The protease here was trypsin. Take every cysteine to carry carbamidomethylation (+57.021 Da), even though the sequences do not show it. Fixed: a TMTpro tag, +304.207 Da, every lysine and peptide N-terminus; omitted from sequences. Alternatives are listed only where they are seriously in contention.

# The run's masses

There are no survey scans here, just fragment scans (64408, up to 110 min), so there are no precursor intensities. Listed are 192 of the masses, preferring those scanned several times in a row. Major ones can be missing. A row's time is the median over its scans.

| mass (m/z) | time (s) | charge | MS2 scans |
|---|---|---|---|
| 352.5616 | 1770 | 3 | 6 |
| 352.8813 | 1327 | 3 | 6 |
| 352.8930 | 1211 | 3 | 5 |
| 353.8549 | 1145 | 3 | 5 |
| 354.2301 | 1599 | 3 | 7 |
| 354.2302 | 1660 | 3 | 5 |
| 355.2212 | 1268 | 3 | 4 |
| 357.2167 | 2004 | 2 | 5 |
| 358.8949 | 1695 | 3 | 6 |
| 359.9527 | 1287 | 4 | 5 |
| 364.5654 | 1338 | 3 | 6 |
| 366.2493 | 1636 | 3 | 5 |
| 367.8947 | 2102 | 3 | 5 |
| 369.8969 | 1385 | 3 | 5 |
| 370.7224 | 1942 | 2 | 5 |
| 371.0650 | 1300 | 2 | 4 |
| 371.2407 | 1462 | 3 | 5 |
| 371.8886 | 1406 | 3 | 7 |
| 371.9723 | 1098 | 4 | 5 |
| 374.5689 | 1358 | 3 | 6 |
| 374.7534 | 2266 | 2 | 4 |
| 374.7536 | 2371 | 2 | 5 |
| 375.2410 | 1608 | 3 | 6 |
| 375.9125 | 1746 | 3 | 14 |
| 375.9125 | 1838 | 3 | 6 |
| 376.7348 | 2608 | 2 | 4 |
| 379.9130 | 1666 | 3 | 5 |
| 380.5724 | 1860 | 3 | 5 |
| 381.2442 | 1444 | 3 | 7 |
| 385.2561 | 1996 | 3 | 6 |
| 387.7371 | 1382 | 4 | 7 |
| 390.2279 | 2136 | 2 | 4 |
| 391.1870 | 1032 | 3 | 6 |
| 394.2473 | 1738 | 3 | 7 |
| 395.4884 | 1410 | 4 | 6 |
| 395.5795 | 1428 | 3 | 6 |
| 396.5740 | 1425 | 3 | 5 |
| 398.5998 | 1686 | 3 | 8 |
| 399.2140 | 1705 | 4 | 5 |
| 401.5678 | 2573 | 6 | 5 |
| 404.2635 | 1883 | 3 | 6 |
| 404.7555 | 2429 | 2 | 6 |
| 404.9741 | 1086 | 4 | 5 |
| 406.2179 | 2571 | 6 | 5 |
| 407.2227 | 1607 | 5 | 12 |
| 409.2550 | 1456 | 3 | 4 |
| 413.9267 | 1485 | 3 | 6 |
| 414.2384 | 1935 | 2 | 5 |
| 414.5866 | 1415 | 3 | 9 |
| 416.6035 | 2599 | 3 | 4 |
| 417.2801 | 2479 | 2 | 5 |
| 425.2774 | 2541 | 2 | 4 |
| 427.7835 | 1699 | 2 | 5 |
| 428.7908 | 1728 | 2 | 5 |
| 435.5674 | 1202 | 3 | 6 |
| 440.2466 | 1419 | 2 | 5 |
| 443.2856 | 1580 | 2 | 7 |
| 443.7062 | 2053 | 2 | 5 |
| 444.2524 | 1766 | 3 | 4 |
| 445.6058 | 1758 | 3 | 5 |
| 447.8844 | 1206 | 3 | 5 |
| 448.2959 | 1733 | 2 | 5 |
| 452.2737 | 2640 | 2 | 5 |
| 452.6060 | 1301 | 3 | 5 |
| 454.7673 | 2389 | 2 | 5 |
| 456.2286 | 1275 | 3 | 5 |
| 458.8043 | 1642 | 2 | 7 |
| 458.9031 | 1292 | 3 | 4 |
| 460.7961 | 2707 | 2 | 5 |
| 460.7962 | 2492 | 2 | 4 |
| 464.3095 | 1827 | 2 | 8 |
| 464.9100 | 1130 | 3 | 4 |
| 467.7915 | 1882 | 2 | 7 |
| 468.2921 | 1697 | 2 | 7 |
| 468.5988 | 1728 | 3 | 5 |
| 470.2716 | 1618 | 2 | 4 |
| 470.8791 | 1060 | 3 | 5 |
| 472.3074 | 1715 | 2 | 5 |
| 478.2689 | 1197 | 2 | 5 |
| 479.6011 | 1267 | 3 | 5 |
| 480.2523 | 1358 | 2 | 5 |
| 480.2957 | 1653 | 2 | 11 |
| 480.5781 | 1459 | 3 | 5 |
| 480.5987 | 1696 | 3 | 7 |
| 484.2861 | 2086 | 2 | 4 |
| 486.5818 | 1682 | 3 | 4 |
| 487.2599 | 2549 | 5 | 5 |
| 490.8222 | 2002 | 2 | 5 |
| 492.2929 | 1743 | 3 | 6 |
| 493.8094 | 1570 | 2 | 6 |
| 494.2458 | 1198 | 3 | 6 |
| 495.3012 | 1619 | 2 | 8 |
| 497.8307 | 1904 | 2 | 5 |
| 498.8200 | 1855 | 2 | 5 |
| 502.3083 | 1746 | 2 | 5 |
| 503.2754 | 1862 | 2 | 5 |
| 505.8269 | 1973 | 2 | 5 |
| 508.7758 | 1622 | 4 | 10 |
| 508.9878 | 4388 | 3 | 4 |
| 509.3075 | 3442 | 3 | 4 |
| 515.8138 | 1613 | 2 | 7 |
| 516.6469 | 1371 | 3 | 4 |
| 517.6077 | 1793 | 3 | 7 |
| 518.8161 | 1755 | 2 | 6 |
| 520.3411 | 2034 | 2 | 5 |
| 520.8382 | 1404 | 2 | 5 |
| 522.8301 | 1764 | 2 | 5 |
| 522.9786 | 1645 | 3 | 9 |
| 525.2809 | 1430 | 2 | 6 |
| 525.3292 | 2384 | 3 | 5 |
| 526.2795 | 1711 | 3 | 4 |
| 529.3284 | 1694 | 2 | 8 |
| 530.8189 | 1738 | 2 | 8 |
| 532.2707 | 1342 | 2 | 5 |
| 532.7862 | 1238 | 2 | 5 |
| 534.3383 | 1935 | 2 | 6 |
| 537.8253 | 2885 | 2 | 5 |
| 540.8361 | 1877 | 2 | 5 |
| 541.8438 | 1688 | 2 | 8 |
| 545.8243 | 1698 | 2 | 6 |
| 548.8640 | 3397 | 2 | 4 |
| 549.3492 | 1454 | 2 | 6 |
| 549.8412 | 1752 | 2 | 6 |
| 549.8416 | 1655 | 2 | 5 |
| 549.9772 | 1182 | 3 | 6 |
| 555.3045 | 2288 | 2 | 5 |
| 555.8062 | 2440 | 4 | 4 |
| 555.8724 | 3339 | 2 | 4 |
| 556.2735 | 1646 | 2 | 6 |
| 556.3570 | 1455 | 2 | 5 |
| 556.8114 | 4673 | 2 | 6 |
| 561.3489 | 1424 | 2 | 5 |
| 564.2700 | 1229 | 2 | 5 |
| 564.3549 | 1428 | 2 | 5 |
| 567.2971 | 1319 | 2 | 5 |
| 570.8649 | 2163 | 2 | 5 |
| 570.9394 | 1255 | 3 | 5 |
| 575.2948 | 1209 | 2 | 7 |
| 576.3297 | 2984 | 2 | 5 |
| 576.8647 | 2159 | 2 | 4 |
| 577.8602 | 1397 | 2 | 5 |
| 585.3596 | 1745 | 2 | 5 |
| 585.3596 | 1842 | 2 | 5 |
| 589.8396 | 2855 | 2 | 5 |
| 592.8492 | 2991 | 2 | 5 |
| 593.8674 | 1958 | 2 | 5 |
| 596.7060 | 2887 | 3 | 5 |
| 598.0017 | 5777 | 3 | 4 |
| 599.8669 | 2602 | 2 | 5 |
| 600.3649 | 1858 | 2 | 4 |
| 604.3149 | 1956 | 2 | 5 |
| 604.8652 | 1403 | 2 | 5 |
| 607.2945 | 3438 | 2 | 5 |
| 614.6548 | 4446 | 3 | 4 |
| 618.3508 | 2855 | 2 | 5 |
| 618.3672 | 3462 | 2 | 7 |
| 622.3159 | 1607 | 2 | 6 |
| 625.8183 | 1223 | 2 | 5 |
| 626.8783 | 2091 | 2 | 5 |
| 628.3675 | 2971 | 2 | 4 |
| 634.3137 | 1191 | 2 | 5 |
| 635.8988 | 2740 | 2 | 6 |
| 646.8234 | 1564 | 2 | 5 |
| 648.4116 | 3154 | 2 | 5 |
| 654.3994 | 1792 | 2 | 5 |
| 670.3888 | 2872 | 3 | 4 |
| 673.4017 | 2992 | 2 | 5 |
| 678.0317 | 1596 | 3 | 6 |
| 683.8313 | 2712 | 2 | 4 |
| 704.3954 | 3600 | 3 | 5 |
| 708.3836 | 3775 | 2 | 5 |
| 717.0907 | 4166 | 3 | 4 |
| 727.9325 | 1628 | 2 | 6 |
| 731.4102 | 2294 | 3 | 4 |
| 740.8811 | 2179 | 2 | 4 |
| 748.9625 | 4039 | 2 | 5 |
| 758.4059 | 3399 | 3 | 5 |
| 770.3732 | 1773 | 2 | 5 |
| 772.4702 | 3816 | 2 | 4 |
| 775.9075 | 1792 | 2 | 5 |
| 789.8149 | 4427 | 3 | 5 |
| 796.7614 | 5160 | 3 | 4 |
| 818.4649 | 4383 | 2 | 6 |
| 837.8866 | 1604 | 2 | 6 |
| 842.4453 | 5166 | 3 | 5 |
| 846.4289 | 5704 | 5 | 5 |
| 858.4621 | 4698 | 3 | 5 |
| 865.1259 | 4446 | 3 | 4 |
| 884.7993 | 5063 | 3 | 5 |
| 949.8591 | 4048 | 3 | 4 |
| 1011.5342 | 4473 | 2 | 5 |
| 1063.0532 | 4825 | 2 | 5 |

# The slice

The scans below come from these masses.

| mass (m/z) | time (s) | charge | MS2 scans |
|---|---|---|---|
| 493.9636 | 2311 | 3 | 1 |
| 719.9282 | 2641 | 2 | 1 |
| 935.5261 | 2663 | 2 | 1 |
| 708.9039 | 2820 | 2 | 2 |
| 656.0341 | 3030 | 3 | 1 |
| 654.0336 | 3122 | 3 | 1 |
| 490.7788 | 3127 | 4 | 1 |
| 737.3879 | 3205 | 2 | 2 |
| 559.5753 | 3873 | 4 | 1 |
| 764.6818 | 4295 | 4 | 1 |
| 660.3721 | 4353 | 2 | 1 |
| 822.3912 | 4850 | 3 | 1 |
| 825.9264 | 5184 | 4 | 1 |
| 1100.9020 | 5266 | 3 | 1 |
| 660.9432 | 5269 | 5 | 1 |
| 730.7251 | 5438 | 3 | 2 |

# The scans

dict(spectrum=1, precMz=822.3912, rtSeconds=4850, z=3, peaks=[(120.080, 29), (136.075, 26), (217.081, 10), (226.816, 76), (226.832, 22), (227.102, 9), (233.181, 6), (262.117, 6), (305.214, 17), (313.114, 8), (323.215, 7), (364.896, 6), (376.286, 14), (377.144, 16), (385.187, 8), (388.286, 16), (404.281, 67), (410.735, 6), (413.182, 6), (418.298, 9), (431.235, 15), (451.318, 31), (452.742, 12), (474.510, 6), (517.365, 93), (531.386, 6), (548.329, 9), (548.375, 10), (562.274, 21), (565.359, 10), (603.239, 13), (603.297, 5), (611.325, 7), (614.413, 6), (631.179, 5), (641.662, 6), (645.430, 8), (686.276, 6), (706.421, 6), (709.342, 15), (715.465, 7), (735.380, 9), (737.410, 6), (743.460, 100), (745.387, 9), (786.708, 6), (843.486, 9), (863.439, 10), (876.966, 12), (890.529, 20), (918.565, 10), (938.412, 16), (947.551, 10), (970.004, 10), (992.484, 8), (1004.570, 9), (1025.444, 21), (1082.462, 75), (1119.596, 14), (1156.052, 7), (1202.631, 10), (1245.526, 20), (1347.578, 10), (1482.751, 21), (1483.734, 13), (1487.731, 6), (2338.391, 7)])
Fragment assignments:
- 431.235: y3+ +QQR
- 562.274: y4+ +M
- 709.342: y5+ +F
- 938.412: y7+ +DN
- 1025.444: y8+ +S
- 1082.462: y9+ +G
- 1245.526: y10+ +Y
- 404.281: b1+ +V
- 517.365: b2+ +L
- 614.413: b3+ +P
- 743.460: b4+ +E
- 890.529: b5+ +F
- 947.551: b6+ +G
- 1004.570: b7+ +G
- 1119.596: b8+ +D
- 1202.631: b9-H2O+
- 376.286: a1+
- 715.465: a4+
- 217.081: DT internal
- 227.102: PE internal
- 262.117: NF internal
- 377.144: DNF internal
- 603.239: PEFGGD internal
- 120.080: immonium F
- 136.075: immonium Y
- 305.214: whole tag
Assignment: VLPEFGGDTYGSDNFMQQR (0.99)

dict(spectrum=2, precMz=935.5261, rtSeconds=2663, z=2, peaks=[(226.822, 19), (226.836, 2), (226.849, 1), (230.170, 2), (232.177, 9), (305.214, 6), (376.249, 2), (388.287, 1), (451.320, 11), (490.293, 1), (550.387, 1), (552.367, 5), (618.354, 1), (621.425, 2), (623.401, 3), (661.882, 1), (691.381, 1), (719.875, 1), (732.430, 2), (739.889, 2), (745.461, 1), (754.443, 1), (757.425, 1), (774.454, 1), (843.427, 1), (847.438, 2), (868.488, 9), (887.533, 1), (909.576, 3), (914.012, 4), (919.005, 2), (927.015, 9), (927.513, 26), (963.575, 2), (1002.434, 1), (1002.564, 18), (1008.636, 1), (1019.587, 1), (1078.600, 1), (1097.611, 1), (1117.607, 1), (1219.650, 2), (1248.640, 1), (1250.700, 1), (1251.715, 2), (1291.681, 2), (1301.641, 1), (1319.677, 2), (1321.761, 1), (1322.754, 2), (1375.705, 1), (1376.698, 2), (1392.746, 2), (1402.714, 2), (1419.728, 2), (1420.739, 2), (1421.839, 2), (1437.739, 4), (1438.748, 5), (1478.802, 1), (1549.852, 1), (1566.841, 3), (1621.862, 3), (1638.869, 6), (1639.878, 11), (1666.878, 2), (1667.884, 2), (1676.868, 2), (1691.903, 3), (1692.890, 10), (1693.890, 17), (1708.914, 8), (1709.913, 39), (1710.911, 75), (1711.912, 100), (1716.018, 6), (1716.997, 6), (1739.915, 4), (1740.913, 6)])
Fragment assignments:
- 451.320: y1+ +K
- 552.367: y2+ +T
- 623.401: y3+ +A
- 754.443: y4+ +M
- 868.488: y5+ +N
- 376.249: b1+ +A
- 490.293: b2+ +N
- 618.354: b3+ +Q
- 774.454: b4+ +R
- 887.533: b5+ +L
- 1002.564: b6+ +D
- 1419.728: b10+
- 1078.600: y7-H2O+
- 757.425: b4-NH3+
- 1301.641: b9-NH3+
- 1402.714: b10-NH3+
- 927.015: precursor-NH3++
- 305.214: whole tag
- 1420.739: b10+ M+1
Assignment: ANQRLDNMATK (0.90)

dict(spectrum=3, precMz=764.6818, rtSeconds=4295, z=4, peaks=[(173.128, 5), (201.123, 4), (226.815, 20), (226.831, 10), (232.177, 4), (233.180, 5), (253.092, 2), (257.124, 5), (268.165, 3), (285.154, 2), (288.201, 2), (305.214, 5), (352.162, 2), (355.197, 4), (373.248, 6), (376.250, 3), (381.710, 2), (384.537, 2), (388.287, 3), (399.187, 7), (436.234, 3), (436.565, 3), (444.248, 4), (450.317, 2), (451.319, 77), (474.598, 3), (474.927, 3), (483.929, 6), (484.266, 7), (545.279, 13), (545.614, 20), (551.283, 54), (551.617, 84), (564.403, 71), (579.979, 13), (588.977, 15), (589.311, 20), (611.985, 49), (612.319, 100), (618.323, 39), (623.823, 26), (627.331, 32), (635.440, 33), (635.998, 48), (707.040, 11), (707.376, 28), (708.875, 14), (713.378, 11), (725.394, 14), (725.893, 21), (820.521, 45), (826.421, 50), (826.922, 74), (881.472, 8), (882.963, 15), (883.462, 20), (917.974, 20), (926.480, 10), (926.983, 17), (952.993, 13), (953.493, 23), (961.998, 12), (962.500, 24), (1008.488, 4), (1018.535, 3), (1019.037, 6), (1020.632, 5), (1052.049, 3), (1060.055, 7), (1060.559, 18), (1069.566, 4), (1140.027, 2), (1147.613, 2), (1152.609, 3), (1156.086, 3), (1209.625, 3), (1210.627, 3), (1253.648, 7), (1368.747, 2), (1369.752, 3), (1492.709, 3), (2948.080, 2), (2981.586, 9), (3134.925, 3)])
Fragment assignments:
- 451.319: y1+ +K
- 564.403: y2+ +L
- 635.440: y3+ +A
- 820.521: y5+ +GQ
- 1020.632: y7+ +TV
- 376.250: b1+ +A
- 444.248: b5++
- 1152.609: b7+ +QH
- 1253.648: b8+ +T
- 627.331: b8++
- 725.394: b10++ +PV
- 483.929: b10+++
- 826.421: b12++ +SD
- 551.283: b12+++
- 882.963: b13++ +I
- 588.977: b13+++
- 926.480: b14++ +S
- 961.998: b15++ +A
- 1018.535: b16++ +L
- 618.323: b8-H2O++
- 917.974: b14-NH3++
- 952.993: b15-H2O++
- 953.493: b15-NH3++
- 1060.055: b17-H2O++
- 1060.559: b17-NH3++
- 173.128: IS-CO internal
- 201.123: IS internal
- 257.124: GQA internal
- 285.154: VGQ internal
- 399.187: PVSD internal
- 305.214: whole tag
- 484.266: b10+++ M+1
- 551.617: b12+++ M+1
- 589.311: b13+++ M+1
- 725.893: b10++ M+1
- 826.922: b12++ M+1
- 883.462: b13++ M+1
- 926.983: b14++ M+1
- 962.500: b15++ M+1
- 1019.037: b16++ M+1
Assignment: APREEQHTPVSDISALTVGQALK (0.99)

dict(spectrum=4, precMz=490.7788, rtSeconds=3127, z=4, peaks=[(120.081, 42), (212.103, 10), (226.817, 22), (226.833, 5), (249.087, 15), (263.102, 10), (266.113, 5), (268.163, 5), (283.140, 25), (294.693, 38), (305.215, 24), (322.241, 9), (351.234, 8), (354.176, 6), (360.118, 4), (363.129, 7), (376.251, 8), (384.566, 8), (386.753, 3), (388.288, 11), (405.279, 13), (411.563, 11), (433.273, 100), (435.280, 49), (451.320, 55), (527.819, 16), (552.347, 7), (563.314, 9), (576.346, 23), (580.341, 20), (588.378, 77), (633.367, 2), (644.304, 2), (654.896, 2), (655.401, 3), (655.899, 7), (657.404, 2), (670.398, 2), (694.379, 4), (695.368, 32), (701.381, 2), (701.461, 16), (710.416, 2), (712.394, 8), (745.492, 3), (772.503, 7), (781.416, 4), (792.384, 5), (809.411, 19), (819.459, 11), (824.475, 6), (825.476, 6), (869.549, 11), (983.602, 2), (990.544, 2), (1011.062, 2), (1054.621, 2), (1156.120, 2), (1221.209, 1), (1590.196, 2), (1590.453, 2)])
Fragment assignments:
- 451.320: y1+ +K
- 588.378: y2+ +H
- 294.693: y2++
- 701.461: y3+ +I
- 351.234: y3++
- 772.503: y4+ +A
- 386.753: y4++
- 869.549: y5+ +P
- 435.280: y5++
- 983.602: y6+ +N
- 527.819: y7++ +A
- 576.346: y8++ +P
- 384.566: y8+++
- 633.367: y9++ +N
- 433.273: b1+ +Q
- 580.341: b2+ +F
- 695.368: b3+ +D
- 809.411: b4+ +N
- 563.314: b2-NH3+
- 792.384: b4-NH3+
- 405.279: a1+
- 552.347: a2+
- 781.416: a4+
- 212.103: NP internal
- 263.102: FD internal
- 283.140: NPA internal
- 354.176: ANPA internal
- 120.081: immonium F
- 305.215: whole tag
Assignment: QFDNPANPAIHK (0.99)

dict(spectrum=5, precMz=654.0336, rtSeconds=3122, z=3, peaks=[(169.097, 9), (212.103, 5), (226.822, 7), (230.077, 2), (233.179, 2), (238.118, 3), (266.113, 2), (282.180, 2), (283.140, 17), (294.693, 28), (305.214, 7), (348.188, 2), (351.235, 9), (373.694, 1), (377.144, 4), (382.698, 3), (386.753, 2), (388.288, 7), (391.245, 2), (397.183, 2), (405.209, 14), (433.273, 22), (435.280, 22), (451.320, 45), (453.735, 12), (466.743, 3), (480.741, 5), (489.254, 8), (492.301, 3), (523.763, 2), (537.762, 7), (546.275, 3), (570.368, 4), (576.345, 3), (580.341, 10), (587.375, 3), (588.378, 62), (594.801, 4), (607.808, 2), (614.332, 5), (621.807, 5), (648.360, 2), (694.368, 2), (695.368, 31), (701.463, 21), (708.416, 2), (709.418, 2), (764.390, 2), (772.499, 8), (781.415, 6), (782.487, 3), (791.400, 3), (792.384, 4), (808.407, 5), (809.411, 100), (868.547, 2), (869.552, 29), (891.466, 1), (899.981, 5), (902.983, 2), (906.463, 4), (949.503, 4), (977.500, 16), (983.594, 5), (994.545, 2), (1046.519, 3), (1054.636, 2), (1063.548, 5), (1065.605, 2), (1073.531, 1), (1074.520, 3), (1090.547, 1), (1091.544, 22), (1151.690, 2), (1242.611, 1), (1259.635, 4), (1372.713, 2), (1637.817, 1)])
The same neutral mass as scan 4, at another charge and at about the same time. Shared peaks include scan 4's y3+, y3++, y4+, y4++, y5+, y5++, y6+ and y8++.
Fragment assignments:
- 451.320: y1+ +K
- 588.378: y2+ +H
- 294.693: y2++
- 701.463: y3+ +I
- 351.235: y3++
- 772.499: y4+ +A
- 386.753: y4++
- 869.552: y5+ +P
- 435.280: y5++
- 983.594: y6+ +N
- 492.301: y6++
- 1054.636: y7+ +A
- 1151.690: y8+ +P
- 576.345: y8++
- 433.273: b1+ +Q
- 580.341: b2+ +F
- 695.368: b3+ +D
- 809.411: b4+ +N
- 906.463: b5+ +P
- 977.500: b6+ +A
- 1091.544: b7+ +N
- 1259.635: b9+ +PA
- 1372.713: b10+ +I
- 570.368: y2-H2O+
- 791.400: b4-H2O+
- 792.384: b4-NH3+
- 1073.531: b7-H2O+
- 1074.520: b7-NH3+
- 1242.611: b9-NH3+
- 781.415: a4+
- 949.503: a6+
- 1063.548: a7+
- 648.360: precursor-NH3+++
- 169.097: PA internal
- 212.103: NP internal
- 230.077: DN internal
- 282.180: PAI internal
- 283.140: NPA internal
- 377.144: FDN internal
- 397.183: NPAN internal
- 305.214: whole tag
Assignment: QFDNPANPAIHK (0.99)

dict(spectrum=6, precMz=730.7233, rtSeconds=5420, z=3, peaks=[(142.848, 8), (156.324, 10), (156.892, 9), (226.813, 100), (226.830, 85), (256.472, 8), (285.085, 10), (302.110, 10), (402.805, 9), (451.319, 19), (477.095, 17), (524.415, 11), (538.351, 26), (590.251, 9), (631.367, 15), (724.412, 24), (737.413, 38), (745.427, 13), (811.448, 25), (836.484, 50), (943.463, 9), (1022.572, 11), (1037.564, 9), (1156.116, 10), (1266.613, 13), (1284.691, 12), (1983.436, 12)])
Fragment assignments:
- 451.319: y1+ +K
- 538.351: y2+ +S
- 724.412: y4+ +GE
- 811.448: y5+ +S
- 737.413: b4+
- 836.484: b5+ +V
- 1022.572: b6+ +W
- 1266.613: b8+ +DE
Assignment: VFGEVWDELSGESK (0.99)

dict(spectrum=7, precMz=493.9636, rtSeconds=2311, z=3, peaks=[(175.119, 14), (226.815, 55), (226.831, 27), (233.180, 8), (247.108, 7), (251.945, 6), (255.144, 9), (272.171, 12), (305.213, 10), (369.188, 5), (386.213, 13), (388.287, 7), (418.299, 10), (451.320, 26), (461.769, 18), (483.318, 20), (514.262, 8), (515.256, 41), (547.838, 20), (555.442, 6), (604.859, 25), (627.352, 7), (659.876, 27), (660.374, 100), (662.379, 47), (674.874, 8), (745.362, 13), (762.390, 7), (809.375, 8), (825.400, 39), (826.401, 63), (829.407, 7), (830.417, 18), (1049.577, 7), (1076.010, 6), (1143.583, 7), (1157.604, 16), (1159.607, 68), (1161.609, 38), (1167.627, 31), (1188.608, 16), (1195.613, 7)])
Fragment assignments:
- 175.119: y1+ +R
- 272.171: y2+ +P
- 386.213: y3+ +N
- 515.256: y4+ +E
- 418.299: b1+ +L
- 483.318: b3++ +KN[Deamidated]
- 547.838: b4++ +E
- 604.859: b5++ +N
- 255.144: y2-NH3+
- 369.188: y3-NH3+
- 305.213: whole tag
Assignment: LKN[Deamidated]ENPR (0.99)

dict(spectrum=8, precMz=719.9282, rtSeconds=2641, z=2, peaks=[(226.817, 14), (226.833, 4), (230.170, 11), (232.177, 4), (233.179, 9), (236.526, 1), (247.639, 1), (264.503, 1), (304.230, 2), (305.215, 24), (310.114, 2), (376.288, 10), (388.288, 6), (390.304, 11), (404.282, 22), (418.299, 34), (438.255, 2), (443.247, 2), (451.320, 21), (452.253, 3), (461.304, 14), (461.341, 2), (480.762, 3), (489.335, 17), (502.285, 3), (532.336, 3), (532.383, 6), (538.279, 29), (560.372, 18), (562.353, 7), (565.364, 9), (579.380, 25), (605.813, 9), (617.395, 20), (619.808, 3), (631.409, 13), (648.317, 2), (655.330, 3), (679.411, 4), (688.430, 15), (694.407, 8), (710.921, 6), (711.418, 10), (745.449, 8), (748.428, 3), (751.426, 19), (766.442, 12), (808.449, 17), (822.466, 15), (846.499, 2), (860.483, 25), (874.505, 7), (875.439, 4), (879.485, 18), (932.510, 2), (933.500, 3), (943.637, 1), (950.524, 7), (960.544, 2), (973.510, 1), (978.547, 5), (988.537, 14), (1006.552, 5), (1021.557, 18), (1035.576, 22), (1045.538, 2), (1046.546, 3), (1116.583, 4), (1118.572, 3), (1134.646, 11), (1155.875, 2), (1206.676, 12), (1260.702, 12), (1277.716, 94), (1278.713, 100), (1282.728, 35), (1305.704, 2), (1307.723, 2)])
Fragment assignments:
- 451.320: y1+ +K
- 565.364: y2+ +N
- 694.407: y3+ +E
- 751.426: y4+ +G
- 808.449: y5+ +G
- 879.485: y6+ +A
- 978.547: y7+ +V
- 1035.576: y8+ +G
- 404.282: b1+ +V
- 461.304: b2+ +G
- 560.372: b3+ +V
- 631.409: b4+ +A
- 688.430: b5+ +G
- 745.449: b6+ +G
- 988.537: b8+ +EN
- 960.544: y7-H2O+
- 376.288: a1+
- 532.383: a3+
- 710.921: precursor-H2O++
- 711.418: precursor-NH3++
- 305.215: whole tag
Assignment: VGVAGGENK (0.99)
Likely also present: LAQAGDQK (2+), giving b2+ 489.335, y2+ 579.380, b3+ 617.395, y5+ 822.466, b6+ 860.483, y6+ 950.524, y7+ 1021.557

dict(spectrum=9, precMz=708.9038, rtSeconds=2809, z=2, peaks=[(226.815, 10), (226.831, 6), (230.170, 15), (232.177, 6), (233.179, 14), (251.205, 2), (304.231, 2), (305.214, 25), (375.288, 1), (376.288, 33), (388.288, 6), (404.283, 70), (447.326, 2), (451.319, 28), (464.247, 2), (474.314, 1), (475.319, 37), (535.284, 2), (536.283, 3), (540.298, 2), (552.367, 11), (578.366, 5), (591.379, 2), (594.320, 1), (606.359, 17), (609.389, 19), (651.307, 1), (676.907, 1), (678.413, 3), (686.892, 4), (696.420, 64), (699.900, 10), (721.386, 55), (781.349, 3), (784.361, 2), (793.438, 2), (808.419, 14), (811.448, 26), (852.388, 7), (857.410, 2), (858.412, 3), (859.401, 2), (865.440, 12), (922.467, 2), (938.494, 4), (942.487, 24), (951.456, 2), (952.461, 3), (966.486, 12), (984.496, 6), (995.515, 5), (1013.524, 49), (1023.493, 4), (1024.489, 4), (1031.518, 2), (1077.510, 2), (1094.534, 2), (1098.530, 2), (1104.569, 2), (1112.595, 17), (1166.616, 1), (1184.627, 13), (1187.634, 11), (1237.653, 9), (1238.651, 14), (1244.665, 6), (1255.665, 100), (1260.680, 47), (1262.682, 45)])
Fragment assignments:
- 451.319: y1+ +K
- 552.367: y2+ +T
- 609.389: y3+ +G
- 696.420: y4+ +S
- 811.448: y5+ +D
- 942.487: y6+ +M
- 1013.524: y7+ +A
- 404.283: b1+ +V
- 475.319: b2+ +A
- 606.359: b3+ +M
- 721.386: b4+ +D
- 808.419: b5+ +S
- 865.440: b6+ +G
- 966.486: b7+ +T
- 591.379: y3-H2O+
- 678.413: y4-H2O+
- 793.438: y5-H2O+
- 995.515: y7-H2O+
- 376.288: a1+
- 447.326: a2+
- 578.366: a3+
- 938.494: a7+
- 699.900: precursor-H2O++
- 305.214: whole tag
Assignment: VAMDSGTK (0.99)

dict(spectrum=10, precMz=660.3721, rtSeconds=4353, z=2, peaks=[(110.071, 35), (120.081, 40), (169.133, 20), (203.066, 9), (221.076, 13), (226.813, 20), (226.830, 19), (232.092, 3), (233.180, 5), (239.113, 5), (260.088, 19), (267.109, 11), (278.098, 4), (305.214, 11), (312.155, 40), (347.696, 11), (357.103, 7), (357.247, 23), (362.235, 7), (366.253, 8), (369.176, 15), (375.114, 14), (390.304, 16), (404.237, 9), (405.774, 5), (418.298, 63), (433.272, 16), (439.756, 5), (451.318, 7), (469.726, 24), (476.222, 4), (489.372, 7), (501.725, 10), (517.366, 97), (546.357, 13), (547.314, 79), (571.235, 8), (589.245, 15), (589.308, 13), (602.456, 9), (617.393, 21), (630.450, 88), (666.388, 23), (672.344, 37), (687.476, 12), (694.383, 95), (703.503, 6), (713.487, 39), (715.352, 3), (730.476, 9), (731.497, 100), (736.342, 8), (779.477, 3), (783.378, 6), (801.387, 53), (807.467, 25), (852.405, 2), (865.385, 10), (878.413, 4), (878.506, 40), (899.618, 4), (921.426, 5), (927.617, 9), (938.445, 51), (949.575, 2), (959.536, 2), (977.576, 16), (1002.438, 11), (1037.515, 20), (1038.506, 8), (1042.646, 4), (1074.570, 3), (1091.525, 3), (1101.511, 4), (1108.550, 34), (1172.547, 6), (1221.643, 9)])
Fragment assignments:
- 221.076: y2+ +SD
- 278.098: y3+ +G
- 589.245: y6+ +PVD
- 418.298: b1+ +L
- 517.366: b2+ +V
- 630.450: b3+ +I
- 731.497: b4+ +T
- 927.617: b6+ +PV
- 1042.646: b7+ +D
- 203.066: y2-H2O+
- 260.088: y3-H2O+
- 375.114: y4-H2O+
- 571.235: y6-H2O+
- 713.487: b4-H2O+
- 390.304: a1+
- 489.372: a2+
- 602.456: a3+
- 703.503: a4+
- 899.618: a6+
- 312.155: PVD internal
- 369.176: PVDG internal
- 305.214: whole tag
Assignment: LVITPVDGSD (0.99)

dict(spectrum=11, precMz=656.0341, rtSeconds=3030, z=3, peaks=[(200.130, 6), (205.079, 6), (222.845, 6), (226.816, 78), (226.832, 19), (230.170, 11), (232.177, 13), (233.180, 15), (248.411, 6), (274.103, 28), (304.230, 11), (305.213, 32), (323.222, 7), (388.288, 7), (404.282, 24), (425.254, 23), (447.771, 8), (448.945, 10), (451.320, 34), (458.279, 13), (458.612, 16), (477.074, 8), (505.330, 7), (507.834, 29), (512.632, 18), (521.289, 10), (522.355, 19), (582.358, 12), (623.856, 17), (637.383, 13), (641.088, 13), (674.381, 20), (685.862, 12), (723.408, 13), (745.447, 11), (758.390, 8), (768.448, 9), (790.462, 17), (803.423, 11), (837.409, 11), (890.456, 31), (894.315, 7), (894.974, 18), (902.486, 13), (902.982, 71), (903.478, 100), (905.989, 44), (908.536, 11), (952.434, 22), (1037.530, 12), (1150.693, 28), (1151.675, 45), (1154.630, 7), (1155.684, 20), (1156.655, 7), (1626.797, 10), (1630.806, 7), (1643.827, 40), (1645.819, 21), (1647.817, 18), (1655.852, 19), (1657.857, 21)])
Fragment assignments:
- 451.320: y1+ +K
- 582.358: y2+ +M
- 507.834: y3++ +K
- 723.408: y7++
- 521.289: b2+ +SE
- 837.409: b5+ +NMA
- 952.434: b6+ +D
- 758.390: b8++ +KM
- 305.213: whole tag
Assignment: SENMADKMK (0.90)

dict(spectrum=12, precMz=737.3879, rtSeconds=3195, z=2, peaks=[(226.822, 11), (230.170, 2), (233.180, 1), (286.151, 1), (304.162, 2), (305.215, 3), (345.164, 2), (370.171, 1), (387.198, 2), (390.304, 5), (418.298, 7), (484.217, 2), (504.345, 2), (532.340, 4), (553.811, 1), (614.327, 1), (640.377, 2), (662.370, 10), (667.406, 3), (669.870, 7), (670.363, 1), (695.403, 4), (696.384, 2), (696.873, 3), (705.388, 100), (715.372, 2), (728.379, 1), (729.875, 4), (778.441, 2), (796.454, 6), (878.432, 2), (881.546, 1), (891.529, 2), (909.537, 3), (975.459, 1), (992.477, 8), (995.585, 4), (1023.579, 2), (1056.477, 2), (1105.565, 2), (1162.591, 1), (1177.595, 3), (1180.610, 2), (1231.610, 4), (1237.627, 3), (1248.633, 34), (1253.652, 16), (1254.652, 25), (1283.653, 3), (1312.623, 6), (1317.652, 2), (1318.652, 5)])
Fragment assignments:
- 304.162: y2+ +ER
- 1056.477: y8+
- 418.298: b1+ +L
- 532.340: b2+ +N
- 695.403: b3+ +Y
- 796.454: b4+ +T
- 909.537: b5+ +I
- 1023.579: b6+ +N
- 286.151: y2-H2O+
- 387.198: y3-CH4SO+
- 614.327: y5-CH4SO+
- 715.372: y6-CH4SO+
- 878.432: y7-CH4SO+
- 992.477: y8-CH4SO+
- 778.441: b4-H2O+
- 891.529: b5-H2O+
- 390.304: a1+
- 504.345: a2+
- 667.406: a3+
- 881.546: a5+
- 995.585: a6+
- 705.388: precursor-CH4SO++
- 728.379: precursor-H2O++
- 305.215: whole tag
Assignment: LNYTINM[Oxidation]ER (0.90)

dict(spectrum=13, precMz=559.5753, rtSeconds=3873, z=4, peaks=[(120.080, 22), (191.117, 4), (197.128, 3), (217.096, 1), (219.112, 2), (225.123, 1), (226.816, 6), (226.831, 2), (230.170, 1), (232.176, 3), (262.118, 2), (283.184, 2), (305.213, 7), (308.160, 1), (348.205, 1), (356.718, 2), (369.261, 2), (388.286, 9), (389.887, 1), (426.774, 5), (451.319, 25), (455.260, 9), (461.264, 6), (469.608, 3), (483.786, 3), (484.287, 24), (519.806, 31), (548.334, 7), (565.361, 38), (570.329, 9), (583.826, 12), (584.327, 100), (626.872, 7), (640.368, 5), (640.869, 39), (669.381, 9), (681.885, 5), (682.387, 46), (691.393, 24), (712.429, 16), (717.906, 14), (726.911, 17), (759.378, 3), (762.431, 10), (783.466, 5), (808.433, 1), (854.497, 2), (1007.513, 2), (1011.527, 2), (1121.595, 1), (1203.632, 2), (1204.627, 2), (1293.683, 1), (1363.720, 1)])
Fragment assignments:
- 451.319: y1+ +K
- 565.361: y2+ +N
- 283.184: y2++
- 712.429: y3+ +F
- 356.718: y3++
- 783.466: y4+ +A
- 854.497: y5+ +A
- 369.261: b1++ +K
- 426.774: b2++ +D
- 484.287: b3++ +D
- 519.806: b4++ +A
- 584.327: b5++ +E
- 640.869: b6++ +L
- 691.393: b7++ +T
- 726.911: b8++ +A
- 762.431: b9++ +A
- 548.334: y2-NH3+
- 348.205: y3-NH3++
- 682.387: b7-H2O++
- 717.906: b8-H2O++
- 191.117: AF-CO internal
- 219.112: AF internal
- 262.118: FN internal
- 120.080: immonium F
- 305.213: whole tag
Assignment: KDDAELTAAFNK (0.99)

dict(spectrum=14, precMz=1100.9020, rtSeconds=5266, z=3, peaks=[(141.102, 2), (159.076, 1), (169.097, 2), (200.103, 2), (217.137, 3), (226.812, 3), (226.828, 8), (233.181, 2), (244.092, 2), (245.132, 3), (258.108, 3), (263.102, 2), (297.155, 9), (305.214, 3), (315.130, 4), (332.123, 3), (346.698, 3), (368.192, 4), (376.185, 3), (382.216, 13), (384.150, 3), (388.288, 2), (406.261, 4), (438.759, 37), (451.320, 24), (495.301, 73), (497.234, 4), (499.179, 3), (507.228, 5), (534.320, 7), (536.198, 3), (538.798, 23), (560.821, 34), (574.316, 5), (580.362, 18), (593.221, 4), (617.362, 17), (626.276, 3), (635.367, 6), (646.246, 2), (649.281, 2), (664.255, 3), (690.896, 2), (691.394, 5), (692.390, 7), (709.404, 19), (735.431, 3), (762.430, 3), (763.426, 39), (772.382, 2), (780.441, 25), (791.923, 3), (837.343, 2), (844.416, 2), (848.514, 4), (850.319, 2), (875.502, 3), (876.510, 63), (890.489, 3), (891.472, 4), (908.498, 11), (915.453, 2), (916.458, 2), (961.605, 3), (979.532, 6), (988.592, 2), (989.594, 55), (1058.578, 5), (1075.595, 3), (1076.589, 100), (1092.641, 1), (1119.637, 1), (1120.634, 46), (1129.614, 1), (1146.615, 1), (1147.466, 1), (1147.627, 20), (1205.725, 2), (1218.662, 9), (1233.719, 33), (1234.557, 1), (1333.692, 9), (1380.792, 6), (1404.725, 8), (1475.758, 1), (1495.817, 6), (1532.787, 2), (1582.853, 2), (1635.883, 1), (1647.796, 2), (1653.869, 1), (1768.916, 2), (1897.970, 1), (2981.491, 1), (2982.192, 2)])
Fragment assignments:
- 451.320: y1+ +K
- 580.362: y2+ +E
- 709.404: y3+ +E
- 780.441: y4+ +A
- 908.498: y5+ +Q
- 979.532: y6+ +A
- 1076.589: y7+ +P
- 538.798: y7++
- 1147.627: y8+ +A
- 574.316: y8++
- 1218.662: y9+ +A
- 1333.692: y10+ +D
- 1404.725: y11+ +A
- 1475.758: y12+ +A
- 1532.787: y13+ +G
- 406.261: b1+ +T
- 534.320: b2+ +Q
- 635.367: b3+ +T
- 692.390: b4+ +G
- 763.426: b5+ +A
- 876.510: b6+ +L
- 989.594: b7+ +I
- 1120.634: b8+ +M
- 1233.719: b9+ +I
- 1380.792: b10+ +F
- 1495.817: b11+ +D
- 1582.853: b12+ +S
- 1653.869: b13+ +A
- 1768.916: b14+ +D
- 691.394: y3-H2O+
- 762.430: y4-H2O+
- 890.489: y5-H2O+
- 891.472: y5-NH3+
- 1058.578: y7-H2O+
- 1129.614: y8-H2O+
- 617.362: b3-H2O+
- 1635.883: b13-H2O+
- 735.431: a5+
- 848.514: a6+
- 961.605: a7+
- 1092.641: a8+
- 1205.725: a9+
- 141.102: AP-CO internal
- 159.076: TG internal
- 169.097: AP internal
- 200.103: AQ internal
- 217.137: IM-CO internal
- 244.092: ADG internal
- 245.132: IM internal
- 258.108: AAD internal
- 263.102: FD internal
- 297.155: PAQ internal
- 315.130: ADGA internal
- 368.192: APAQ internal
- 376.185: IFD internal
- 497.234: PAQAE internal
- 507.228: MIFD internal
- 626.276: PAQAEE internal
- 305.214: whole tag
Assignment: TQTGALIMIFDSADGAADAAPAQAEEK (0.99)

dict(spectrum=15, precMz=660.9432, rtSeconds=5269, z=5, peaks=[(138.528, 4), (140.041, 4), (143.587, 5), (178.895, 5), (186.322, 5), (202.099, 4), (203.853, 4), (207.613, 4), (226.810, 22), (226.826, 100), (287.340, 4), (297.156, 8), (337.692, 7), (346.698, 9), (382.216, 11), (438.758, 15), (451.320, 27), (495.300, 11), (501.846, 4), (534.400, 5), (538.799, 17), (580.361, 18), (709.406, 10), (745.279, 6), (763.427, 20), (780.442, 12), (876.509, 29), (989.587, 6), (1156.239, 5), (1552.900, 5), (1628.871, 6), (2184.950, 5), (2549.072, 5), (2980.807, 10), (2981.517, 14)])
The same neutral mass as scan 14, at another charge and at about the same time. The peaks in common include that scan's b5+, b6+, b7+, y1+, y2+, y3+, y4+ and y7++.
Fragment assignments:
- 451.320: y1+ +K
- 580.361: y2+ +E
- 709.406: y3+ +E
- 780.442: y4+ +A
- 538.799: y7++ +PAQ
- 763.427: b5+
- 876.509: b6+ +L
- 989.587: b7+ +I
- 297.156: PAQ internal
Assignment: TQTGALIMIFDSADGAADAAPAQAEEK (0.90)

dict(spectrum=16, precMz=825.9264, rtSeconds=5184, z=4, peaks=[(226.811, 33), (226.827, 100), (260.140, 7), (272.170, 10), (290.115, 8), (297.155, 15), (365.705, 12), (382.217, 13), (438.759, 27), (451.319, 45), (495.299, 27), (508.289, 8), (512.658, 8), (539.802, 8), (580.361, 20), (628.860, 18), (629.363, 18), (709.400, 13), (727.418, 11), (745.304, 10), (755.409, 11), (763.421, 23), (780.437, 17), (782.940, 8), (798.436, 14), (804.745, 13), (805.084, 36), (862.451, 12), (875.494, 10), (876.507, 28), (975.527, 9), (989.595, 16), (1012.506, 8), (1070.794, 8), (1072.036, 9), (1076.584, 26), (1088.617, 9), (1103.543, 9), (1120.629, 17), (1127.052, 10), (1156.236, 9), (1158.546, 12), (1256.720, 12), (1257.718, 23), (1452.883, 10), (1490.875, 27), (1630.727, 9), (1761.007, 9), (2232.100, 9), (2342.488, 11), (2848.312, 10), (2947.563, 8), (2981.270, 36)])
The same neutral mass as scan 15, at another charge. Recurring here: that scan's b5+, b6+, b7+, y1+, y2+, y3+ and y4+.
Fragment assignments:
- 451.319: y1+ +K
- 580.361: y2+ +E
- 709.400: y3+ +E
- 780.437: y4+ +A
- 1076.584: y7+ +PAQ
- 763.421: b5+
- 876.507: b6+ +L
- 989.595: b7+ +I
- 1120.629: b8+ +M
- 297.155: PAQ internal
Assignment: TQTGALIMIFDSADGAADAAPAQAEEK (0.90)

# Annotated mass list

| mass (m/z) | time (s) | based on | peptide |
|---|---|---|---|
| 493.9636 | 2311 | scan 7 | LKN[Deamidated]ENPR |
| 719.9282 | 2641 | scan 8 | VGVAGGENK |
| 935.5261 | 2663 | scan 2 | ANQRLDNMATK |
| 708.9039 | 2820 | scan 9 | VAMDSGTK |
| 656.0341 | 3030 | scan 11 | SENMADKMK |
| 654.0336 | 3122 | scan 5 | QFDNPANPAIHK |
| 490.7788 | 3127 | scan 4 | QFDNPANPAIHK |
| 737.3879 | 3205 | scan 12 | LNYTINM[Oxidation]ER |
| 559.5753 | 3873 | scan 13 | KDDAELTAAFNK |
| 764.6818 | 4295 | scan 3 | APREEQHTPVSDISALTVGQALK |
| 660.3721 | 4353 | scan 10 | LVITPVDGSD |
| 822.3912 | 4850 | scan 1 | VLPEFGGDTYGSDNFMQQR |
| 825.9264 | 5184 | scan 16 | TQTGALIMIFDSADGAADAAPAQAEEK |
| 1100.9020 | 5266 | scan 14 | TQTGALIMIFDSADGAADAAPAQAEEK |
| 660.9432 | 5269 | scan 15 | TQTGALIMIFDSADGAADAAPAQAEEK |
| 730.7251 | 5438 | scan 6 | VFGEVWDELSGESK |